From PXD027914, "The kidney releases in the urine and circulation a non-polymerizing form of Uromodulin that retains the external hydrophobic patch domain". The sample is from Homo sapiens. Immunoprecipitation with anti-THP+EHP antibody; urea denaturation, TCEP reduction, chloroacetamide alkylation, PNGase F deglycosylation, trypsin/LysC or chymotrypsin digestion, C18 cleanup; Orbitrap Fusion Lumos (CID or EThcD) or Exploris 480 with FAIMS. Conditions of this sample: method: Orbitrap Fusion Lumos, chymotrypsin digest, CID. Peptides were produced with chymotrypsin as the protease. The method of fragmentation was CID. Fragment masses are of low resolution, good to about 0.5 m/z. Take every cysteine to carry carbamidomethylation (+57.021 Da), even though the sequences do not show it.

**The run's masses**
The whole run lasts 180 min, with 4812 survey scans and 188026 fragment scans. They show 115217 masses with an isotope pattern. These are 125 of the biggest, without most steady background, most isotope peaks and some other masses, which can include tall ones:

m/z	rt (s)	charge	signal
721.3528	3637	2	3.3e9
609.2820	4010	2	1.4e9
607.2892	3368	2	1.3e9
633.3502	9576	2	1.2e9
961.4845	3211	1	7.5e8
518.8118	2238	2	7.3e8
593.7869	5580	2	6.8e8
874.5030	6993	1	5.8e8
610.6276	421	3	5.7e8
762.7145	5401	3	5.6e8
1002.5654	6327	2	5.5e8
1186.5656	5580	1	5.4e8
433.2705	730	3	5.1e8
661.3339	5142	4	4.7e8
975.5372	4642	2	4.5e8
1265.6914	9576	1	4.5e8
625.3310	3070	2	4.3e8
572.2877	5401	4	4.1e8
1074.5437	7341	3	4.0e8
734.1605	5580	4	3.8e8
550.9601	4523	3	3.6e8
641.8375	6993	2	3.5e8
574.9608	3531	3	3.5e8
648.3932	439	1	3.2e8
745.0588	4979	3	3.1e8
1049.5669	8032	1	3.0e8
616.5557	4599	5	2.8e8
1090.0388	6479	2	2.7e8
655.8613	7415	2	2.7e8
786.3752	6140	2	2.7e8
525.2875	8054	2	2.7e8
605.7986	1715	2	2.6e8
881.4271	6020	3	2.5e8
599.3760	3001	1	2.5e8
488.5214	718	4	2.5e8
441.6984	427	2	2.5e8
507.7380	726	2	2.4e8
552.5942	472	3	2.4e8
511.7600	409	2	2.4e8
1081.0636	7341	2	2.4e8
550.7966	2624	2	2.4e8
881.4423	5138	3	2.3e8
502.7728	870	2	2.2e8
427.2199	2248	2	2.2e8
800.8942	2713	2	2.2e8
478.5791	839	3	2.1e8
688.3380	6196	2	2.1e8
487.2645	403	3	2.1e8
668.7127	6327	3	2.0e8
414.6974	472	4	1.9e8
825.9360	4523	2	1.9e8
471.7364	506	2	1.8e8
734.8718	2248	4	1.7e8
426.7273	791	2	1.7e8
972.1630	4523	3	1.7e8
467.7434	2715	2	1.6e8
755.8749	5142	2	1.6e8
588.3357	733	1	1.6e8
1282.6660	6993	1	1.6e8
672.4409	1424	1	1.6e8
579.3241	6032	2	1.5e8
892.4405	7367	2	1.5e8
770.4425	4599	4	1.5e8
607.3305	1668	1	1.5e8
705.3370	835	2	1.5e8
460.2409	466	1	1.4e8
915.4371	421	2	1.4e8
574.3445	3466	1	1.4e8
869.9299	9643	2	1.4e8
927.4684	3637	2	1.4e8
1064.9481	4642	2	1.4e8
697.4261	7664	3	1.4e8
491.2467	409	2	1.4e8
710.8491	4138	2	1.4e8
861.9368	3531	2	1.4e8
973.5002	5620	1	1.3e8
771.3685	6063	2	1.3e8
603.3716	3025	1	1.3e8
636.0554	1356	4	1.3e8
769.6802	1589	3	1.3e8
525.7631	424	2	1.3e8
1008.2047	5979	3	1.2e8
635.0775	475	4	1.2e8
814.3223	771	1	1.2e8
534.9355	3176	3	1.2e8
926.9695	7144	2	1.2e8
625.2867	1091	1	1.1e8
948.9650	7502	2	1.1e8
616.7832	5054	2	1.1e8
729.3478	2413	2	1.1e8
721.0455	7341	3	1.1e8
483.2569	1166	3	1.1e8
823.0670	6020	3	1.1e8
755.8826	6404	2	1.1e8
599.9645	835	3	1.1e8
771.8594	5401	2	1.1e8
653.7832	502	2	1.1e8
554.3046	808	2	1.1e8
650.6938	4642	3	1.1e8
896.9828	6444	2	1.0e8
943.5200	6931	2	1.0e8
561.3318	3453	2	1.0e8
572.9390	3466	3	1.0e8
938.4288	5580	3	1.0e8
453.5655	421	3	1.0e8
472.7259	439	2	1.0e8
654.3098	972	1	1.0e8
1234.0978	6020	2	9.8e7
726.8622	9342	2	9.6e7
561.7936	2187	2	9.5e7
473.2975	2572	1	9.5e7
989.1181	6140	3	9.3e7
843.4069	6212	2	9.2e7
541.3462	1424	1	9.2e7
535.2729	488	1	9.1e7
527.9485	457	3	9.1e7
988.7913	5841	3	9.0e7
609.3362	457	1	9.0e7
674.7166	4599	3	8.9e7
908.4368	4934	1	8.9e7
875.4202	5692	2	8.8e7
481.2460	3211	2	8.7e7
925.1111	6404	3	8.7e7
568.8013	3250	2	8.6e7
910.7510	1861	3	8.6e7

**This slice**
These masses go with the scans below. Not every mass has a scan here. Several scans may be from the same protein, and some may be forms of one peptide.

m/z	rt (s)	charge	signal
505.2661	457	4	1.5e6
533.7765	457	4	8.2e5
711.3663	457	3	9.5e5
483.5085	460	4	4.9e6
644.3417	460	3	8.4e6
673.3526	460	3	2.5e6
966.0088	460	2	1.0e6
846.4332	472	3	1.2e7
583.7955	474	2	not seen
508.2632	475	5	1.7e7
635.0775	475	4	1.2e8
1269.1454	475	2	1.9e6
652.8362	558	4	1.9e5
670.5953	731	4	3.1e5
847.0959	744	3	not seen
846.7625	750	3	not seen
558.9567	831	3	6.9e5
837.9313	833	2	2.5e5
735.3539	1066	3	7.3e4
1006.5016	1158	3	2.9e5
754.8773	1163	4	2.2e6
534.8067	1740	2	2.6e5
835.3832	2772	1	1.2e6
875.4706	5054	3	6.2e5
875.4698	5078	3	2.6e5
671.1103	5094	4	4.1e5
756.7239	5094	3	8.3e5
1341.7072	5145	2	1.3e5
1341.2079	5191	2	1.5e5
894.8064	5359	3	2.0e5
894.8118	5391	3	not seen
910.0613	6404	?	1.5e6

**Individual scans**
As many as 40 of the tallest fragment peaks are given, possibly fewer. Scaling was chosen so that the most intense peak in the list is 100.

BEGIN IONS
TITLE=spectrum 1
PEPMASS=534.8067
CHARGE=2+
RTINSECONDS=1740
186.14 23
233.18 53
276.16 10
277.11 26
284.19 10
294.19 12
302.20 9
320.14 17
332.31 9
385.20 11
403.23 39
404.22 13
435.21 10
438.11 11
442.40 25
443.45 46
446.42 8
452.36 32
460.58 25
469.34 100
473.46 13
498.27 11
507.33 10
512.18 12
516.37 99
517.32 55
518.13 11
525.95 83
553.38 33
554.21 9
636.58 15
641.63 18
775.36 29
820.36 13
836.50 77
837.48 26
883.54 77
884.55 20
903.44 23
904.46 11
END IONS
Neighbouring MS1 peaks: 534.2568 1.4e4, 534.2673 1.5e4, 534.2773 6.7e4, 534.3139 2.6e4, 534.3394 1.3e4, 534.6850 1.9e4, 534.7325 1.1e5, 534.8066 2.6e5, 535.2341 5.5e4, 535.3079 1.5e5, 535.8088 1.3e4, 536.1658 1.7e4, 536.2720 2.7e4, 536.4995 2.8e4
Interpretation: GQPKAAPSVTL
Est. probability: 0.95
Matched peaks:
y2 +TL: 233.18
y3 +V: 332.31
y5 +PS: 516.37
y9: 883.54
y9++: 442.40
b2 +GQ: 186.14
b6: 553.38
b9 +PSV: 836.50
b10++ +T: 469.34
parent-H2O++: 525.95
b6 M+1: 554.21
b9 M+1: 837.48
y9 M+1: 884.55

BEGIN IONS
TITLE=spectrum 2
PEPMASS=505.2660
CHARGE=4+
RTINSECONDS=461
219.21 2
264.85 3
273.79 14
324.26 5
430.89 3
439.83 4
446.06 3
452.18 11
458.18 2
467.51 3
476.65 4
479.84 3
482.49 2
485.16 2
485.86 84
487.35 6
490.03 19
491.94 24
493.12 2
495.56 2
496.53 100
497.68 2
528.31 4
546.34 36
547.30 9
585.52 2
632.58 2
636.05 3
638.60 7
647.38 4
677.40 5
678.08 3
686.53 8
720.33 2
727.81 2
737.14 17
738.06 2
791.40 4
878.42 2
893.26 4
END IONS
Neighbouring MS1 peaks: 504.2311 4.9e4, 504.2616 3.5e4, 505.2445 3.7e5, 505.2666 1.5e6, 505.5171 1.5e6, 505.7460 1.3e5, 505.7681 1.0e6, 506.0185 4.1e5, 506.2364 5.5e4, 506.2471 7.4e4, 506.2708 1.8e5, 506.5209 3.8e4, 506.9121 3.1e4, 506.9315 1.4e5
Interpretation: KADSSPVKAGVETTTPSKQS
Est. probability: 0.90
Matched peaks:
y5: 546.34
y5++: 273.79
y6 +T: 647.38
y6++: 324.26
y9++ +ETT: 490.03
b12++: 585.52
b13++ +T: 636.05
b14++ +T: 686.53
b15++ +T: 737.14
b15+++: 491.94
b18++ +PSK: 893.26
y5-H2O: 528.31
b14-H2O+++: 452.18
b15-H2O+++: 485.86
y5 M+1: 547.30

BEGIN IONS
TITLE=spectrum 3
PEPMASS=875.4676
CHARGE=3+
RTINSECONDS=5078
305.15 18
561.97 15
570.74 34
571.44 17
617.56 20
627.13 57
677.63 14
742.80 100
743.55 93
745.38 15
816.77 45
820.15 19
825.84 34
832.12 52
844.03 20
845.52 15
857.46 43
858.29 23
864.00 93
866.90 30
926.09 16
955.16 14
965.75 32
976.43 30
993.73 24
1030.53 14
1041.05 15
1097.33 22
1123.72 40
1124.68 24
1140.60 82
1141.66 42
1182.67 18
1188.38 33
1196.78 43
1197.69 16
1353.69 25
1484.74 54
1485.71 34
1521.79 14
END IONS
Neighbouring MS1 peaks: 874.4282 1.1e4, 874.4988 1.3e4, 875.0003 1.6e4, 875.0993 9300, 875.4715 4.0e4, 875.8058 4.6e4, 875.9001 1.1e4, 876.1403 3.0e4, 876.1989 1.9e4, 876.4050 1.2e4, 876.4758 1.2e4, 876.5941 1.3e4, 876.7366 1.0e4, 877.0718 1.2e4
Interpretation: QPKAAPSVTLFPPSSEELQANKATL
Est. probability: 0.90
Matched peaks:
y6: 617.56
y7 +Q: 745.38
y14: 1484.74
y14++: 742.80
y15++ +F: 816.77
b10: 993.73
b11 +F: 1140.60
b11++: 570.74
b21++: 1097.33
b23++ +KA: 1196.78
b24+++ +T: 832.12
b10-NH3: 976.43
b11-H2O++: 561.97
b11 M+1: 1141.66
y14 M+1: 1485.71

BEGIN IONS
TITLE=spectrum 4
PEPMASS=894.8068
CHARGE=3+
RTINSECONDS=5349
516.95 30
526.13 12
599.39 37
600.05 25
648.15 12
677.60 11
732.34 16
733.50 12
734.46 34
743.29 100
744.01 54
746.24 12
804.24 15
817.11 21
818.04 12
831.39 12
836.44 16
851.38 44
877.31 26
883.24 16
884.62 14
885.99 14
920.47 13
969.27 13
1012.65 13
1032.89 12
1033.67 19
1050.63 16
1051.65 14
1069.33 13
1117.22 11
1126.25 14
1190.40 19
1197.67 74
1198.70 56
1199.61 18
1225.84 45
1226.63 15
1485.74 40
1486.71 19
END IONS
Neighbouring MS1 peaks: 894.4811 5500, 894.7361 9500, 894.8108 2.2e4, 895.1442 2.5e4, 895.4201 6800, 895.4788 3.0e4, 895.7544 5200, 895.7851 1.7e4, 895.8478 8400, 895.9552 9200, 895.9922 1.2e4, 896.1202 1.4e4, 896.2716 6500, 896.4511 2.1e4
Interpretation: GQPKAAPSVTLFPPSSEELQAN(+0.98)KATL
Est. probability: 0.45
Runners-up: GQPKAAPSVTLFPPSSEELQ(+0.98)ANKATL, 0.40
These differ only in where the modification sits.
Matched peaks (first sequence):
y7: 746.24
y14: 1485.74
y14++: 743.29
y15++ +F: 817.11
b9: 836.44
b11 +TL: 1050.63
b11++: 526.13
b12 +F: 1197.67
b12++: 599.39
b13++ +P: 648.15
b19++: 969.27
b22++ +QAN(+0.98): 1126.25
b23++ +K: 1190.40
b24++ +A: 1225.84
b25+++ +T: 851.38
y14-H2O++: 734.46
b10-NH3: 920.47
b22-H2O++: 1117.22
b12 M+1: 1198.70
y14 M+1: 1486.71

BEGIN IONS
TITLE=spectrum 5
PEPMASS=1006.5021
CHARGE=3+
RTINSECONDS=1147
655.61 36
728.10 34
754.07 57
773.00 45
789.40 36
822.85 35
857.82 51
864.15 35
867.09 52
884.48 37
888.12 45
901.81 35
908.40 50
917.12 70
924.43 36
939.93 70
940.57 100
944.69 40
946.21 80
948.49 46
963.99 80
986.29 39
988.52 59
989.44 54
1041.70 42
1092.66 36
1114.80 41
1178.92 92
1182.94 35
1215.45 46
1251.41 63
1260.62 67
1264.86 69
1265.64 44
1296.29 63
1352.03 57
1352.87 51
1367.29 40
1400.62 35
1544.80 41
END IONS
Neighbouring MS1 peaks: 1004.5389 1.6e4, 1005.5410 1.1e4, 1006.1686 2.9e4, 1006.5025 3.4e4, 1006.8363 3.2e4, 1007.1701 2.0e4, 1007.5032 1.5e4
Interpretation: KADSSPVKAGVETTTPSKQSNNKYAASSY isolated at M+1
Est. probability: 0.85
Matched peaks:
y7: 789.40
y14: 1544.80
y14++: 773.00
y17++ +TTT: 924.43
y24++: 1264.86
y26++ +SS: 1352.03
b9: 884.48
b22++: 1114.80
b23++ +K: 1178.92
b24++ +Y: 1260.62
b26+++ +AA: 888.12
b27+++ +S: 917.12

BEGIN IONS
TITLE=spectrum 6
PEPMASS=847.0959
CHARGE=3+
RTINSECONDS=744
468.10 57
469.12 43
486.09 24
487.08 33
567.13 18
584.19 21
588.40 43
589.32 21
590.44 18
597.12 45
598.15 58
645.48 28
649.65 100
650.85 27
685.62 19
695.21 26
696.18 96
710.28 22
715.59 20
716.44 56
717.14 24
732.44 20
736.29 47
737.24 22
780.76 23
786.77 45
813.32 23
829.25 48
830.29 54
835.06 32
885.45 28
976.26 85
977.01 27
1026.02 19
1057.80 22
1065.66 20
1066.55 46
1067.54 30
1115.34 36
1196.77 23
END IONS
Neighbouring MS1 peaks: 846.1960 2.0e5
Interpretation: KADSSPVKAGVETTTPSKQSNN(+0.98)KY isolated at M+1
Est. probability: 0.65
Runners-up: KADSSPVKAGVETTTPSKQ(+0.98)SNNKY isolated at M+1, 0.10
Matched peaks (first sequence):
y9: 1066.55
y12++ +TTT: 685.62
y18++: 977.01
y19++ +P: 1026.02
b8: 813.32
b17++: 829.25
b21++: 1057.80
b22++ +N(+0.98): 1115.34
b23+++ +K: 786.77
y23-H2O++: 1196.77
y9 M+1: 1067.54

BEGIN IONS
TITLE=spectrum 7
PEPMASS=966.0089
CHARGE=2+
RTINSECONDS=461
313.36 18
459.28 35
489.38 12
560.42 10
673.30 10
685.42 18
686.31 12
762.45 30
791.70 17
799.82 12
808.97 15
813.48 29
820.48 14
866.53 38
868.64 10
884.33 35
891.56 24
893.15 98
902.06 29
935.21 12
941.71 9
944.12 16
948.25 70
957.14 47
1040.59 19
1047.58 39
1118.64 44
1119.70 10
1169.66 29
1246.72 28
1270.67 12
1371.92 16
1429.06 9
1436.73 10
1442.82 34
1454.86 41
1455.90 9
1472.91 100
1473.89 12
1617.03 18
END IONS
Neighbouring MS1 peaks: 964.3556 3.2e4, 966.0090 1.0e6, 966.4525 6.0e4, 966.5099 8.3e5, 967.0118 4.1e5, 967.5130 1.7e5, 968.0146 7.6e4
Interpretation: KADSSPVKAGVETTTPSKQ
Est. probability: 0.99
Matched peaks:
y4: 459.28
y5 +T: 560.42
y7 +TT: 762.45
y8 +E: 891.56
y10 +GV: 1047.58
y11 +A: 1118.64
y12 +K: 1246.72
y13++ +V: 673.30
y14 +P: 1442.82
y16 +SS: 1617.03
y16++: 808.97
y18++ +AD: 902.06
b5: 489.38
b7 +PV: 685.42
b8 +K: 813.48
b11 +AGV: 1040.59
b12 +E: 1169.66
b13 +T: 1270.67
b15 +TT: 1472.91
b15-H2O: 1454.86
y17++ or b9-H2O: 866.53
b18++ or y18-H2O++: 893.15
parent-H2O++: 957.14
y11 M+1: 1119.70
b15-H2O M+1: 1455.90
b15 M+1: 1473.89

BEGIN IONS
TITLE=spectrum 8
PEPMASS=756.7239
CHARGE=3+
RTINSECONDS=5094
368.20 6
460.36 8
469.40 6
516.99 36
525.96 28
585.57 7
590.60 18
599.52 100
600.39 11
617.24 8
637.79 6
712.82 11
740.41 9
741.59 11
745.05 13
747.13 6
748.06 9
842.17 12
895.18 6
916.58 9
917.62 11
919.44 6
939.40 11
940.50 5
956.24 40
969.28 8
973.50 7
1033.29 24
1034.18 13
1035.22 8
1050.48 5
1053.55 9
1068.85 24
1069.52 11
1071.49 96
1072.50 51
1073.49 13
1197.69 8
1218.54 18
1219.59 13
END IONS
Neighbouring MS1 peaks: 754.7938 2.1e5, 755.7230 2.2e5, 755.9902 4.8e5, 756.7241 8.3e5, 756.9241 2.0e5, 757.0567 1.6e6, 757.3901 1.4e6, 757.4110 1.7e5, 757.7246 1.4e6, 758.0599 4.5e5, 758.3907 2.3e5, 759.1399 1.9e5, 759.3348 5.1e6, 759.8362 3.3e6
Interpretation: GQPKAAPSVTLFPPSSEELQAN
Est. probability: 0.90
Matched peaks:
y10: 1071.49
y11 +F: 1218.54
b10++: 469.40
b11 +L: 1050.48
b11++: 525.96
b12 +F: 1197.69
b12++: 599.52
b19++: 969.28
b21++ +QA: 1068.85
y10-H2O: 1053.55
b10-H2O: 919.44
b11-H2O++: 516.99
b12-H2O++: 590.60
b20++ or y20-H2O++: 1033.29
y10 M+1: 1072.50
y11 M+1: 1219.59

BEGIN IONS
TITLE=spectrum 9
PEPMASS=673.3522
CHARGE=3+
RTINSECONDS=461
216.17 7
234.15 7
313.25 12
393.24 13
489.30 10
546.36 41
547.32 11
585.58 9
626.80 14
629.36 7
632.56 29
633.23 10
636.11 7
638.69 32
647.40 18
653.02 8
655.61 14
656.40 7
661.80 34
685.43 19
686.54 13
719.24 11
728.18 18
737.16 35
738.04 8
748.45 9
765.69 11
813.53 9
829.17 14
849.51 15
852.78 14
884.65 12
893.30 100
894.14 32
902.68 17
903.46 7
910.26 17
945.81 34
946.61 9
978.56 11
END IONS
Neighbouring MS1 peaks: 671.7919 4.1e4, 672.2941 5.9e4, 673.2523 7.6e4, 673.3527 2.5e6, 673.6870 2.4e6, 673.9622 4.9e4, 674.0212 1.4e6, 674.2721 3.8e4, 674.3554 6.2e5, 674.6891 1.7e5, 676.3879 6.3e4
The same neutral mass as scan 2, at another charge and at about the same time. The peaks in common include scan 2's b12++, b13++, b15++, b18++, y5 and y6.
Interpretation: KADSSPVKAGVETTTPSKQS
Est. probability: 0.99
Matched peaks:
y2 +QS: 234.15
y5 +PSK: 546.36
y6 +T: 647.40
y7 +T: 748.45
y8 +T: 849.51
y9 +E: 978.56
y15++: 765.69
y17++ +SS: 852.78
y18++ +D: 910.26
y19++ +A: 945.81
b5: 489.30
b7 +PV: 685.43
b8 +K: 813.53
b12++: 585.58
b13++ +T: 636.11
b15++ +TT: 737.16
b17++ +PS: 829.17
b18++ +K: 893.30
b19+++ +Q: 638.69
y2-H2O: 216.17
y6-H2O: 629.36
b15-H2O++: 728.18
y5 M+1: 547.32

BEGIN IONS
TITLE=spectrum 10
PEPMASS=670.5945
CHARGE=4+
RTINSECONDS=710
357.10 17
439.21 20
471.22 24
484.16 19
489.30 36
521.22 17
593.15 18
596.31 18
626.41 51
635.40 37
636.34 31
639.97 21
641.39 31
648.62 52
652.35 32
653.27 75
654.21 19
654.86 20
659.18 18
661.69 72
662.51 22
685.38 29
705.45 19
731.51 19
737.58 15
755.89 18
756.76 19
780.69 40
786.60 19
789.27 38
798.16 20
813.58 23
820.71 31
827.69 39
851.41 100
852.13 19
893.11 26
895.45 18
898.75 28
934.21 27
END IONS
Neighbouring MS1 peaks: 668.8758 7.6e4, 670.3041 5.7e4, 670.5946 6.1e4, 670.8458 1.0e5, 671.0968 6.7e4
Relative to scan 2, this peptide measures about 661.31 Da heavier. Shared peaks include that scan's b18++. Moved by the same mass, divided by the ion's charge: scan 2's y6++ to 654.86 (y12++ here), y9++ to 820.71 (y15++ here).
Interpretation: KADSSPVKAGVETTTPSKQSNNKYAA
Est. probability: 0.99
Matched peaks:
y8: 895.45
y12++: 654.86
y14++ +TT: 755.89
y15++ +E: 820.71
y17++ +GV: 898.75
y18++ +A: 934.21
y23+++: 789.27
y24+++ +D: 827.69
y25+++ +A: 851.41
b5: 489.30
b7 +PV: 685.38
b8 +K: 813.58
b18++: 893.11
b5-H2O or b10++: 471.22

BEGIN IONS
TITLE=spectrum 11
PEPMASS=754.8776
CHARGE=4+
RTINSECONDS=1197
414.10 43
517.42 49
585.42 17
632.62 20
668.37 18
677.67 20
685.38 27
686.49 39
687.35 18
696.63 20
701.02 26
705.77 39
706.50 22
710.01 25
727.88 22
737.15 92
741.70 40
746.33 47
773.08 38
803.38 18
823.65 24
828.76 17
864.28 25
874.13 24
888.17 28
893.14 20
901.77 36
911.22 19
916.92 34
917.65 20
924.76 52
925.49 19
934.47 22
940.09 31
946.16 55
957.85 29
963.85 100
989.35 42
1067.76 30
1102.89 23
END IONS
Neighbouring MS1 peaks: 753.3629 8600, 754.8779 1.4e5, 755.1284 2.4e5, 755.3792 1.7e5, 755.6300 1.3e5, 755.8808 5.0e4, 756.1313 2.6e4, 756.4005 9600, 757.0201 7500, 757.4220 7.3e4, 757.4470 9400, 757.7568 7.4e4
Relative to scan 10, the neutral mass is about 337.13 Da heavier. Shared peaks include scan 10's b7 and b18++. Shifted by that mass, divided by the ion's charge: scan 10's y12++ to 823.65 (y15++ here), y14++ to 924.76 (y17++ here), y15++ to 989.35 (y18++ here), y18++ to 1102.89 (y21++ here), y23+++ to 901.77 (y26+++ here).
Interpretation: KADSSPVKAGVETTTPSKQSNNKYAASSY
Est. probability: 0.99
Matched peaks:
y14++: 773.08
y15++ +T: 823.65
y16++ +T: 874.13
y17++ +T: 924.76
y18++ +E: 989.35
y21++ +AGV: 1102.89
y26+++: 901.77
y27+++ +D: 940.09
y28+++ +A: 963.85
b7: 685.38
b12++: 585.42
b14++ +TT: 686.49
b15++ +T: 737.15
b17++ +PS: 828.76
b18++ +K: 893.14
b25+++: 864.28
b26+++ +A: 888.17
b27+++ +S: 916.92
b28+++ +S: 946.16
b7-NH3: 668.37
b15-H2O++: 727.88

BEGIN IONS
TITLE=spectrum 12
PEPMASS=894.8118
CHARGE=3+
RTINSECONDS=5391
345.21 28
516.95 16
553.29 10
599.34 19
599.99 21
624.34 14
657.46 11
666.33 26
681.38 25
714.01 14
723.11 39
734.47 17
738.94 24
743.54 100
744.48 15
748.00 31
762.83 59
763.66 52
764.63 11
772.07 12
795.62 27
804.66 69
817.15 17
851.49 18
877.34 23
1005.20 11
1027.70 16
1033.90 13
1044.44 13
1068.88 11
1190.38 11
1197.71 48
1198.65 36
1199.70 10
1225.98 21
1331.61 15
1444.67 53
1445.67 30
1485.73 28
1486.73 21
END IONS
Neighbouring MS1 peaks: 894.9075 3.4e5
Interpretation: GQPKAAPSVTLFPPSSEELQ(+0.98)ANKATL
Est. probability: 0.50
Runners-up: GQPKAAPSVTLFPPSSEELQAN(+0.98)KATL, 0.20; GQPKAAPSVTLFPPSSEELQANKATL isolated at M+1, 0.10
Matched peaks (first sequence):
y14: 1485.73
y14++: 743.54
y15++ +F: 817.15
b6: 553.29
b12: 1197.71
b20++: 1033.90
b21++ +A: 1068.88
b23++ +NK: 1190.38
b24++ +A: 1225.98
b25+++ +T: 851.49
y14-H2O++: 734.47
b12++ or y6-H2O: 599.34
b12 M+1: 1198.65
y14 M+1: 1486.73

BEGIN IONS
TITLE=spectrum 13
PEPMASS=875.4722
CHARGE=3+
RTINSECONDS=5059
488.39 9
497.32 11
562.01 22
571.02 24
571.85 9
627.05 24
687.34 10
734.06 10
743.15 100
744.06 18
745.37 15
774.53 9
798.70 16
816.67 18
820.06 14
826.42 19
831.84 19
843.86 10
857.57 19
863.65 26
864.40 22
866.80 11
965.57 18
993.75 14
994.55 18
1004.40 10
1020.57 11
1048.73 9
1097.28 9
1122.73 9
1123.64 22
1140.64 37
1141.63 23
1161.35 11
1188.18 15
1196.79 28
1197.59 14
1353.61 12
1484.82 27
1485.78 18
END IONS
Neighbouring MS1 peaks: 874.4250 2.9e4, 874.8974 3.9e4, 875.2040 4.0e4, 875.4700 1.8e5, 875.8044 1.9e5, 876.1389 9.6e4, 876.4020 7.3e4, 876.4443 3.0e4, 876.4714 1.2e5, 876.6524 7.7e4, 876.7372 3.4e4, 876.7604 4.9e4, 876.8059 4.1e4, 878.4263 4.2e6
Same precursor as scan 3 and at about the same time. Shared peaks include that scan's b11, b11++, b21++, b23++, y7, y14, y14++ and y15++.
Interpretation: QPKAAPSVTLFPPSSEELQANKATL
Est. probability: 0.90
Matched peaks:
y7: 745.37
y14: 1484.82
y14++: 743.15
y15++ +F: 816.67
b10: 993.75
b10++: 497.32
b11 +F: 1140.64
b11++: 571.02
b19++: 1004.40
b21++ +AN: 1097.28
b22++ +K: 1161.35
b23++ +A: 1196.79
y14-H2O++: 734.06
b11-H2O: 1122.73
b11-NH3: 1123.64
a10: 965.57
b11 M+1: 1141.63
y14 M+1: 1485.78

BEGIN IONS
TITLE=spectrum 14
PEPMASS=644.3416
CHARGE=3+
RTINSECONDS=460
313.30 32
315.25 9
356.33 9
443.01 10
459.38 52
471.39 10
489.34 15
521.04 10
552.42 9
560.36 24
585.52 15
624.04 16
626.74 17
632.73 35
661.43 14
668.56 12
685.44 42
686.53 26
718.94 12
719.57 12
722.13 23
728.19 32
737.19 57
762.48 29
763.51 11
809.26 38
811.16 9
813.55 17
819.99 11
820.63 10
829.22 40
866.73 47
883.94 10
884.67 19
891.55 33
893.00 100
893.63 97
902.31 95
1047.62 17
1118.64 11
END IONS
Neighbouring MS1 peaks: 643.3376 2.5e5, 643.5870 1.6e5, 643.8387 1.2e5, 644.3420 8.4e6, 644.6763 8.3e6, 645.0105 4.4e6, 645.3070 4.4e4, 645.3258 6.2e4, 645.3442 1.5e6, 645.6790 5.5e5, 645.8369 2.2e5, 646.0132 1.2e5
Same neutral mass as scan 7, at another charge and at about the same time. The peaks in common include scan 7's y4, y5, y7, y8, y10, y11, y16++ and y18++.
Interpretation: KADSSPVKAGVETTTPSKQ
Est. probability: 0.99
Matched peaks:
y4: 459.38
y5 +T: 560.36
y6 +T: 661.43
y7 +T: 762.48
y8 +E: 891.55
y10 +GV: 1047.62
y11 +A: 1118.64
y12++ +K: 624.04
y14++ +PV: 722.13
y16++ +SS: 809.26
y17++ +D: 866.73
y18++ +A: 902.31
b3 +KAD: 315.25
b5 +SS: 489.34
b7 +PV: 685.44
b8 +K: 813.55
b9++ +A: 443.01
b11++ +GV: 521.04
b12++ +E: 585.52
b15++ +TTT: 737.19
b17++ +PS: 829.22
b18++ +K: 893.00
b15-H2O++: 728.19
b17-H2O++: 819.99
b10++ or b5-H2O: 471.39
y7 M+1: 763.51

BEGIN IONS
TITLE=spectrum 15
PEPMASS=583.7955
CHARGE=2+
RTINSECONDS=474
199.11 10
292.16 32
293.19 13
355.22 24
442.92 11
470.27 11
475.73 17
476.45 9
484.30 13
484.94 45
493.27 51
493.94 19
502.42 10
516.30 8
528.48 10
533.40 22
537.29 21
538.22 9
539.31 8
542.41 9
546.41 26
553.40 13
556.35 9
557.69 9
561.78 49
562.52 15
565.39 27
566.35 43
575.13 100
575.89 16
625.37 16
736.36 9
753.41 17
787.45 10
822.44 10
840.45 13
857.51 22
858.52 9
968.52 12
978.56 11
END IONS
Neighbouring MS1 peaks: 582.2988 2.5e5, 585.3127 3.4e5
Interpretation: TPSKQSNNKY
Est. probability: 0.99
Matched peaks:
y5: 625.37
y6 +Q: 753.41
y8 +SK: 968.52
y8++: 484.94
y9++ +P: 533.40
b2 +TP: 199.11
b5 +SKQ: 542.41
b8 +SNN: 857.51
b9++ +K: 493.27
y2-H2O: 292.16
y6-NH3: 736.36
b8-NH3: 840.45
parent-H2O++: 575.13
b8 M+1: 858.52

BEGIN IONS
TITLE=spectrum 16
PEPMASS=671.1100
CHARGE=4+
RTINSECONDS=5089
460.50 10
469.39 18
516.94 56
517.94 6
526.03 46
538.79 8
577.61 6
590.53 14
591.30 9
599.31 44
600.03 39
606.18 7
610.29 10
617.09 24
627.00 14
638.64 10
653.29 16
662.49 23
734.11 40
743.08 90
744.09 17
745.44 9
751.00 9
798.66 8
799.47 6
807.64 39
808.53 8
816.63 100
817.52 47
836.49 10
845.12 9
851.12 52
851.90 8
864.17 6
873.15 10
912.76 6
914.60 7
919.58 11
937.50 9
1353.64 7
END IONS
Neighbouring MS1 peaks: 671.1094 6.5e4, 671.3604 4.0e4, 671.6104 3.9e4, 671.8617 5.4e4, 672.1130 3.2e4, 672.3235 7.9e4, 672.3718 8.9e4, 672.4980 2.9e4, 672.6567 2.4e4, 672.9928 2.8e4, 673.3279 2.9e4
Against scan 13, the neutral mass is about 57.02 Da heavier. Recurring here: that scan's y7, y14++ and y15++. Moved by the same mass, divided by the ion's charge: that scan's b10++ to 526.03 (b11++ here), b11++ to 599.31 (b12++ here).
Interpretation: GQPKAAPSVTLFPPSSEELQANKATL
Est. probability: 0.50
Runners-up: QPKANPTVTLFPPSSEELQANKATL, 0.40
More than one peptide fits the precursor and some of the fragments.
Matched peaks (first sequence):
y6: 617.09
y7 +Q: 745.44
y14++: 743.08
y15++ +F: 816.63
y16++ +L: 873.15
b9: 836.49
b10 +T: 937.50
b10++: 469.39
b11++ +L: 526.03
b12++ +F: 599.31
b18++: 912.76
b25+++: 851.12
y14-H2O++: 734.11
y15-H2O++: 807.64
y16-H2O++: 864.17
y17-H2O++: 914.60
b10-H2O: 919.58

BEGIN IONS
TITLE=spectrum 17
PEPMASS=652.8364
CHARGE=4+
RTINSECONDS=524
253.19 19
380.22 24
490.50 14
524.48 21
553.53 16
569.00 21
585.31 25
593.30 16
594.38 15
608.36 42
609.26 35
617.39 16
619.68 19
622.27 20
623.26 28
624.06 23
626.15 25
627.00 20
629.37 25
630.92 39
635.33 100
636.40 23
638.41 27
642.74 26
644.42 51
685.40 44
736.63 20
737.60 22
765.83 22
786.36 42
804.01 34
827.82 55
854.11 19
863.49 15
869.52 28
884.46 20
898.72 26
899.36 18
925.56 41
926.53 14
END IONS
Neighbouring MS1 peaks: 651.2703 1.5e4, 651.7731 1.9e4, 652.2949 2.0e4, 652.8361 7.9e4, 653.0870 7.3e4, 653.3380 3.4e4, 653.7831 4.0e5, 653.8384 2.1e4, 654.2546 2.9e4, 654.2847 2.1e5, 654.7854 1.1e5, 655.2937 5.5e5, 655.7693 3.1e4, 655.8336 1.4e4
Relative to scan 10, the neutral mass is about 71.03 Da lighter. Shared peaks include that scan's b7. Moved by the same mass, divided by the ion's charge: that scan's y18++ to 898.72 (y17++ here), y24+++ to 804.01 (y23+++ here), y25+++ to 827.82 (y24+++ here).
Interpretation: KADSSPVKAGVETTTPSKQSNNKYA
Est. probability: 0.99
Matched peaks:
y2 +YA: 253.19
y10++: 569.00
y17++: 898.72
y23+++: 804.01
y24+++ +A: 827.82
b7: 685.40
b9 +KA: 884.46
b12++ +GVE: 585.31
b23+++: 786.36
y16-H2O++: 854.11
y21+++ or b15++: 736.63

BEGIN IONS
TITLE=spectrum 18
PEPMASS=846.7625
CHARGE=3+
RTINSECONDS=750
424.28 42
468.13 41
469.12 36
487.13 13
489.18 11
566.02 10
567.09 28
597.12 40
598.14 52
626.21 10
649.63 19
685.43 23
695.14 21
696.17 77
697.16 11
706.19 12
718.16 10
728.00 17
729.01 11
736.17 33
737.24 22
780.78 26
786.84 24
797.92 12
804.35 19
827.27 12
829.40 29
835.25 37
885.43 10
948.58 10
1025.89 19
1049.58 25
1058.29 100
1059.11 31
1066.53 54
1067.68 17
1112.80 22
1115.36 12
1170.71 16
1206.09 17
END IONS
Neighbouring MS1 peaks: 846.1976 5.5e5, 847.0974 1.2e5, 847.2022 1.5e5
Against scan 9, the neutral mass is about 520.23 Da heavier. Shared peaks include scan 9's b5 and b17++. Shifted by that mass, divided by the ion's charge: scan 9's y5 to 1066.53 (y9 here), y15++ to 1025.89 (y19++ here), y17++ to 1112.80 (y21++ here).
Interpretation: KADSSPVKAGVETTTPSKQSN(+0.98)NKY
Est. probability: 0.55
Runners-up: KADSSPVKAGVETTTPSKQSNN(+0.98)KY, 0.25; KADSSPVKAGVETTTPSKQ(+0.98)SNNKY, 0.05
These differ only in where the modification sits.
Matched peaks (first sequence):
y3 +NKY: 424.28
y5 +SN(+0.98): 626.21
y9: 1066.53
y19++: 1025.89
y21++ +SS: 1112.80
y23+++ +AD: 804.35
b5: 489.18
b17++: 829.40
b21++: 1058.29
b22++ +N: 1115.36
b23+++ +K: 786.84
b15-H2O++: 728.00
b7 or y12++: 685.43
y9 M+1: 1067.68

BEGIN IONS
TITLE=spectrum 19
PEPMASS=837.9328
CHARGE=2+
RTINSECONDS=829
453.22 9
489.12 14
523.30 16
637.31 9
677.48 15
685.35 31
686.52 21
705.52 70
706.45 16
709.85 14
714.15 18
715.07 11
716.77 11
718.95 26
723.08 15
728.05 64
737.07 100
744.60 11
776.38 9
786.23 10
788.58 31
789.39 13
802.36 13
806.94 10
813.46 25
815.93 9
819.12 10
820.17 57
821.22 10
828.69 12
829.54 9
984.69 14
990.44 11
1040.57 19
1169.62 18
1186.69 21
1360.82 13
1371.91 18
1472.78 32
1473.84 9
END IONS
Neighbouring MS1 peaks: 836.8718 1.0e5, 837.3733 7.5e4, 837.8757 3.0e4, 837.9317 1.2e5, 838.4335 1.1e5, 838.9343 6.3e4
Against scan 14, this peptide measures about 256.15 Da lighter. Recurring here: that scan's b5, b7, b8 and b15++.
Interpretation: KADSSPVKAGVETTTPS
Est. probability: 0.99
Matched peaks:
y10: 990.44
y12 +PV: 1186.69
y13++ +S: 637.31
y14 +S: 1360.82
b5: 489.12
b7 +PV: 685.35
b8 +K: 813.46
b11 +AGV: 1040.57
b12 +E: 1169.62
b15 +TTT: 1472.78
b15++: 737.07
b15-H2O++: 728.05
b15 M+1: 1473.84

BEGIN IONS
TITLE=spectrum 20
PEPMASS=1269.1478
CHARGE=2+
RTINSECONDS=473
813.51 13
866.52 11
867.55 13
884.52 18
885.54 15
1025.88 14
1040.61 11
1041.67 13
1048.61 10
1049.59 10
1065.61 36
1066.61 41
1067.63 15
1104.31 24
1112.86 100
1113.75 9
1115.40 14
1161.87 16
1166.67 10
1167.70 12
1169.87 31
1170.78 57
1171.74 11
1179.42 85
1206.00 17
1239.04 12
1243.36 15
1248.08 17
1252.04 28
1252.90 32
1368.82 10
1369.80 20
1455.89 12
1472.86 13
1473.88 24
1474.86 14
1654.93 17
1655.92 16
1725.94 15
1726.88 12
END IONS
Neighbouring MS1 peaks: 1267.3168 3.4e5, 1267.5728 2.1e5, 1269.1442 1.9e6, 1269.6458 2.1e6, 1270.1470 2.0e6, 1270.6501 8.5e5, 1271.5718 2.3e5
Relative to scan 9, the neutral mass is about 519.25 Da heavier. Recurring here: that scan's b8. Moved by the same mass: that scan's y5 to 1065.61 (y9 here), y6 to 1166.67 (y10 here), y8 to 1368.82 (y12 here).
Interpretation: KADSSPVKAGVETTTPSKQSNNKY
Est. probability: 0.90
Matched peaks:
y9: 1065.61
y10 +T: 1166.67
y12 +TT: 1368.82
b8: 813.51
b9 +A: 884.52
b11 +GV: 1040.61
b15: 1472.86
b9-H2O: 866.52
b9-NH3: 867.55
b15-NH3: 1455.89
y22++ or b12: 1169.87

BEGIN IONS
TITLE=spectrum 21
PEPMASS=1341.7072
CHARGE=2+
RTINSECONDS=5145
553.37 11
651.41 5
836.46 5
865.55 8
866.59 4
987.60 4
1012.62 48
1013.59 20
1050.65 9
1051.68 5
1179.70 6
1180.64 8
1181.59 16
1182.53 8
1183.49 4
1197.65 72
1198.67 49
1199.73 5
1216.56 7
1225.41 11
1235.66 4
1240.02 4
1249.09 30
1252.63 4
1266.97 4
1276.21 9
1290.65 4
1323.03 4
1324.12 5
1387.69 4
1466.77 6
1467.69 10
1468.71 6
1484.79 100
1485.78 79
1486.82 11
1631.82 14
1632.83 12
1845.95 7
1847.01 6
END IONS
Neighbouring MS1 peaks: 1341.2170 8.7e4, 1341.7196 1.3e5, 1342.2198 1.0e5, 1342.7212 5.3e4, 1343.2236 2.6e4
Interpretation: GQPKAAPSVTLFPPSSEELQANKATL isolated at M+1
Est. probability: 0.30
Runners-up: GQ(+0.98)PKAAPSVTLFPPSSEELQANKATL, 0.05
Either deamidation, or the instrument picked a heavier isotope.
Matched peaks (first sequence):
y9: 987.60
y12 +SSE: 1290.65
y13 +P: 1387.69
y14 +P: 1484.79
y15 +F: 1631.82
y17 +TL: 1845.95
y24++: 1249.09
b6: 553.37
b9 +PSV: 836.46
b11 +TL: 1050.65
b12 +F: 1197.65
b24++: 1225.41
y14-H2O: 1466.77
y14-NH3: 1467.69
b12-H2O: 1179.70
b12-NH3: 1180.64
b11 M+1: 1051.68
b12 M+1: 1198.67
y14-NH3 M+1: 1468.71
y14 M+1: 1485.78
y15 M+1: 1632.83
y17 M+1: 1847.01

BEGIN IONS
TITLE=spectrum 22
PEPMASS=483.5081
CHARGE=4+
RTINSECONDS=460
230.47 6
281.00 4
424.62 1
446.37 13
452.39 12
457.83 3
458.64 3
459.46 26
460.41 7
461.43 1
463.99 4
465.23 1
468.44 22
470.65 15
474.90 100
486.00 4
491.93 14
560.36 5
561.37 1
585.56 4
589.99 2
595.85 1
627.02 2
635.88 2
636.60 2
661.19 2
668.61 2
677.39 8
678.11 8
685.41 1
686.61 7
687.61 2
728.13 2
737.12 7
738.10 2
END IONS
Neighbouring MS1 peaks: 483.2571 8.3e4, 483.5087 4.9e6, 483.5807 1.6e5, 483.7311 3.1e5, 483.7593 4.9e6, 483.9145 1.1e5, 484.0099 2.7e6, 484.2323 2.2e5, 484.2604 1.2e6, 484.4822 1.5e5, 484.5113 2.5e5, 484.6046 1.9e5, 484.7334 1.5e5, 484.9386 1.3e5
The same neutral mass as scan 14, in a different charge state and at about the same time. Shared peaks include scan 14's b12++, b15++, y4 and y5.
Interpretation: KADSSPVKAGVETTTPSKQ
Est. probability: 0.90
Matched peaks:
y4: 459.46
y5 +T: 560.36
y8++ +ETT: 446.37
b12++: 585.56
b13++ +T: 635.88
b14++ +T: 686.61
b15++ +T: 737.12
b15+++: 491.93
y4 M+1: 460.41
y5 M+1: 561.37

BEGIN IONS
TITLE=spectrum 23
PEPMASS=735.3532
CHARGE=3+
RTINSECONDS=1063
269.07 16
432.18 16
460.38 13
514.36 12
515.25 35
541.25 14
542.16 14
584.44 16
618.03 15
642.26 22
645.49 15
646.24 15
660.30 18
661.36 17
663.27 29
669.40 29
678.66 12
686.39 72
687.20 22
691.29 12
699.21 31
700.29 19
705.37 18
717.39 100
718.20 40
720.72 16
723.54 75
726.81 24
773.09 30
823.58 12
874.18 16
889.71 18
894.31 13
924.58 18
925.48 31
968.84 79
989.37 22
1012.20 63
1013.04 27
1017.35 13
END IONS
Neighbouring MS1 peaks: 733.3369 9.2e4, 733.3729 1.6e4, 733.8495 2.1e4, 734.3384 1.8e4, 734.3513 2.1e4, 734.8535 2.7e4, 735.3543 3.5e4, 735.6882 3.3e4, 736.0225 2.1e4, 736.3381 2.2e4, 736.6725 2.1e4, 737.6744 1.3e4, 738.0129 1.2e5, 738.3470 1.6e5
Against scan 11, the neutral mass is about 812.44 Da lighter. Shared peaks include scan 11's y14++, y15++, y16++, y17++ and y18++. Moved by the same mass, divided by the ion's charge: that scan's b27+++ to 646.24 (b19+++ here).
Interpretation: AGVETTTPSKQSNNKYAASSY
Est. probability: 0.99
Matched peaks:
y2 +SY: 269.07
y9: 1017.35
y14++: 773.09
y15++ +T: 823.58
y16++ +T: 874.18
y17++ +T: 924.58
y18++ +E: 989.37
b7: 660.30
b17++: 889.71
b19++ +AS: 968.84
b19+++: 646.24
b20++ +S: 1012.20
b6-H2O: 541.25
b7-H2O or b13-H2O++: 642.26

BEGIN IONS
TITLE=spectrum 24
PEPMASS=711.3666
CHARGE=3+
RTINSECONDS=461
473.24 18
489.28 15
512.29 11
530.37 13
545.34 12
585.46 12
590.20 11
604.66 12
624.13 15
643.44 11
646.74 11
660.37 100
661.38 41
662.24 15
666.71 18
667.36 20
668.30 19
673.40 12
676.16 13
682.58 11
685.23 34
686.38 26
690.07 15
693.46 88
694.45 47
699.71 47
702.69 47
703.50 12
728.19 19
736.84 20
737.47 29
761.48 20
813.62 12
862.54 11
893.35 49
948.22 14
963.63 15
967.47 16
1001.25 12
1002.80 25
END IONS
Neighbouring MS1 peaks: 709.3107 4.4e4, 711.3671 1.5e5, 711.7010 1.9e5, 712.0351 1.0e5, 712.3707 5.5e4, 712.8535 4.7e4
Relative to scan 2, this peptide measures about 114.04 Da heavier. The two peak together, so the shorter may have broken off the longer in the ion source. Shared peaks include scan 2's b12++, b15++ and b18++. Shifted by that mass: scan 2's y5 to 660.37 (y6 here), y6 to 761.48 (y7 here).
Interpretation: KADSSPVKAGVETTTPSKQSN
Est. probability: 0.99
Matched peaks:
y6: 660.37
y7 +T: 761.48
y8 +T: 862.54
y9 +T: 963.63
y20++: 1002.80
b5: 489.28
b7 +PV: 685.23
b12++: 585.46
b15++ +TTT: 736.84
b18++ +PSK: 893.35
y5-H2O: 545.34
b19-H2O++: 948.22
b8 or y16-H2O++: 813.62
y6 M+1: 661.38

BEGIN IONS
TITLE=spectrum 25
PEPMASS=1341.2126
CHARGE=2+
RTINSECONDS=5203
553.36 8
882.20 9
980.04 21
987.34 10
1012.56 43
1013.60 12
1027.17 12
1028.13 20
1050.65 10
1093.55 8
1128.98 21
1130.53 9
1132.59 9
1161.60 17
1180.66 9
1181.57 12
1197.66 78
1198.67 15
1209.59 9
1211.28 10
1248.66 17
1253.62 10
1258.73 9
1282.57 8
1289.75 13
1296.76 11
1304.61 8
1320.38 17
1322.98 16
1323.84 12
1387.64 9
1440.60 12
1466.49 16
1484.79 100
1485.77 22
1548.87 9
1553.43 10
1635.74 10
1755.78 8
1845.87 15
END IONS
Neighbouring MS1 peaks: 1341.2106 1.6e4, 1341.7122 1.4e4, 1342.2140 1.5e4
Compared with scan 13, this peptide measures about 57.02 Da heavier. Shared peaks include that scan's y14. Shifted by that mass: that scan's b10 to 1050.65 (b11 here), b11 to 1197.66 (b12 here).
Interpretation: GQPKAAPSVTLFPPSSEELQANKATL
Est. probability: 0.65
Runners-up: QPKANPTVTLFPPSSEELQANKATL, 0.25
More than one peptide fits the precursor and some of the fragments.
Matched peaks (first sequence):
y9: 987.34
y13: 1387.64
y14 +P: 1484.79
y17 +TLF: 1845.87
y24++: 1248.66
b6: 553.36
b11: 1050.65
b12 +F: 1197.66
b12-NH3: 1180.66
b16-NH3: 1548.87
b12 M+1: 1198.67
y14 M+1: 1485.77

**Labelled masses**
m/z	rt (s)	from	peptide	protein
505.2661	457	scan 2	KADSSPVKAGVETTTPSKQS	IGLC2 (or a close relative)
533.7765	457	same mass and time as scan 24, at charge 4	KADSSPVKAGVETTTPSKQSN	IGLC2 (or a close relative)
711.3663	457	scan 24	KADSSPVKAGVETTTPSKQSN	IGLC2 (or a close relative)
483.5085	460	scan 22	KADSSPVKAGVETTTPSKQ	IGLC2 (or a close relative)
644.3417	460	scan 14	KADSSPVKAGVETTTPSKQ	IGLC2 (or a close relative)
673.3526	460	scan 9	KADSSPVKAGVETTTPSKQS	IGLC2 (or a close relative)
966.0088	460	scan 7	KADSSPVKAGVETTTPSKQ	IGLC2 (or a close relative)
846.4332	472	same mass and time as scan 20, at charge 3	KADSSPVKAGVETTTPSKQSNNKY	IGLC2 (or a close relative)
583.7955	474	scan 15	TPSKQSNNKY	IGLC2 (or a close relative)
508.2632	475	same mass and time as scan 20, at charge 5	KADSSPVKAGVETTTPSKQSNNKY	IGLC2 (or a close relative)
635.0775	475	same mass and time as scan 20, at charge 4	KADSSPVKAGVETTTPSKQSNNKY	IGLC2 (or a close relative)
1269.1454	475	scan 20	KADSSPVKAGVETTTPSKQSNNKY	IGLC2 (or a close relative)
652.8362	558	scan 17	KADSSPVKAGVETTTPSKQSNNKYA	IGLC2 (or a close relative)
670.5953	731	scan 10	KADSSPVKAGVETTTPSKQSNNKYAA	IGLC2 (or a close relative)
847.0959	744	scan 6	KADSSPVKAGVETTTPSKQSNN(+0.98)KY isolated at M+1 (uncertain)	IGLC2 (or a close relative), if the peptide is right
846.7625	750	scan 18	KADSSPVKAGVETTTPSKQSN(+0.98)NKY (site uncertain)	IGLC2 (or a close relative)
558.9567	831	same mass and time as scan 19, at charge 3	KADSSPVKAGVETTTPS	IGLC2 (or a close relative)
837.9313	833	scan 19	KADSSPVKAGVETTTPS	IGLC2 (or a close relative)
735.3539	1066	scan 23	AGVETTTPSKQSNNKYAASSY	IGLC2 (or a close relative)
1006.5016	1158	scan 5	KADSSPVKAGVETTTPSKQSNNKYAASSY isolated at M+1	IGLC2 (or a close relative)
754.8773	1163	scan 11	KADSSPVKAGVETTTPSKQSNNKYAASSY	IGLC2 (or a close relative)
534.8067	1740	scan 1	GQPKAAPSVTL	IGLC2 (or a close relative)
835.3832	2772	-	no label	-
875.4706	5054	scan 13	QPKAAPSVTLFPPSSEELQANKATL	IGLC2 (or a close relative)
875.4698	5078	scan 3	QPKAAPSVTLFPPSSEELQANKATL	IGLC2 (or a close relative)
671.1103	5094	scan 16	GQPKAAPSVTLFPPSSEELQANKATL (uncertain)	IGLC2 (or a close relative), if the peptide is right
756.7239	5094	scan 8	GQPKAAPSVTLFPPSSEELQAN	IGLC2 (or a close relative)
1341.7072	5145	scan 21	GQPKAAPSVTLFPPSSEELQANKATL isolated at M+1 (only a guess)	IGLC2 (or a close relative), if the peptide is right
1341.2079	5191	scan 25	GQPKAAPSVTLFPPSSEELQANKATL (uncertain)	IGLC2 (or a close relative), if the peptide is right
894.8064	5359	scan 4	GQPKAAPSVTLFPPSSEELQAN(+0.98)KATL (site uncertain)	IGLC2 (or a close relative)
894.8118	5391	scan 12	GQPKAAPSVTLFPPSSEELQ(+0.98)ANKATL (only a guess)	IGLC2 (or a close relative), if the peptide is right
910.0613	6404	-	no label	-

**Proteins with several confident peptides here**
- Scans 1, 2, 3, 4, 5, 7, 8, 9, 10, 11, 13, 14, 15, 17, 18, 19, 20, 22, 23 and 24: 14 peptides of Immunoglobulin lambda constant 2 (IGLC2, P0DOY2). These scans cover residues 1-26 and 43-71 of its 106 residues. Each could also come from a close relative. Scans 6, 12, 16, 21 and 25 may belong here too.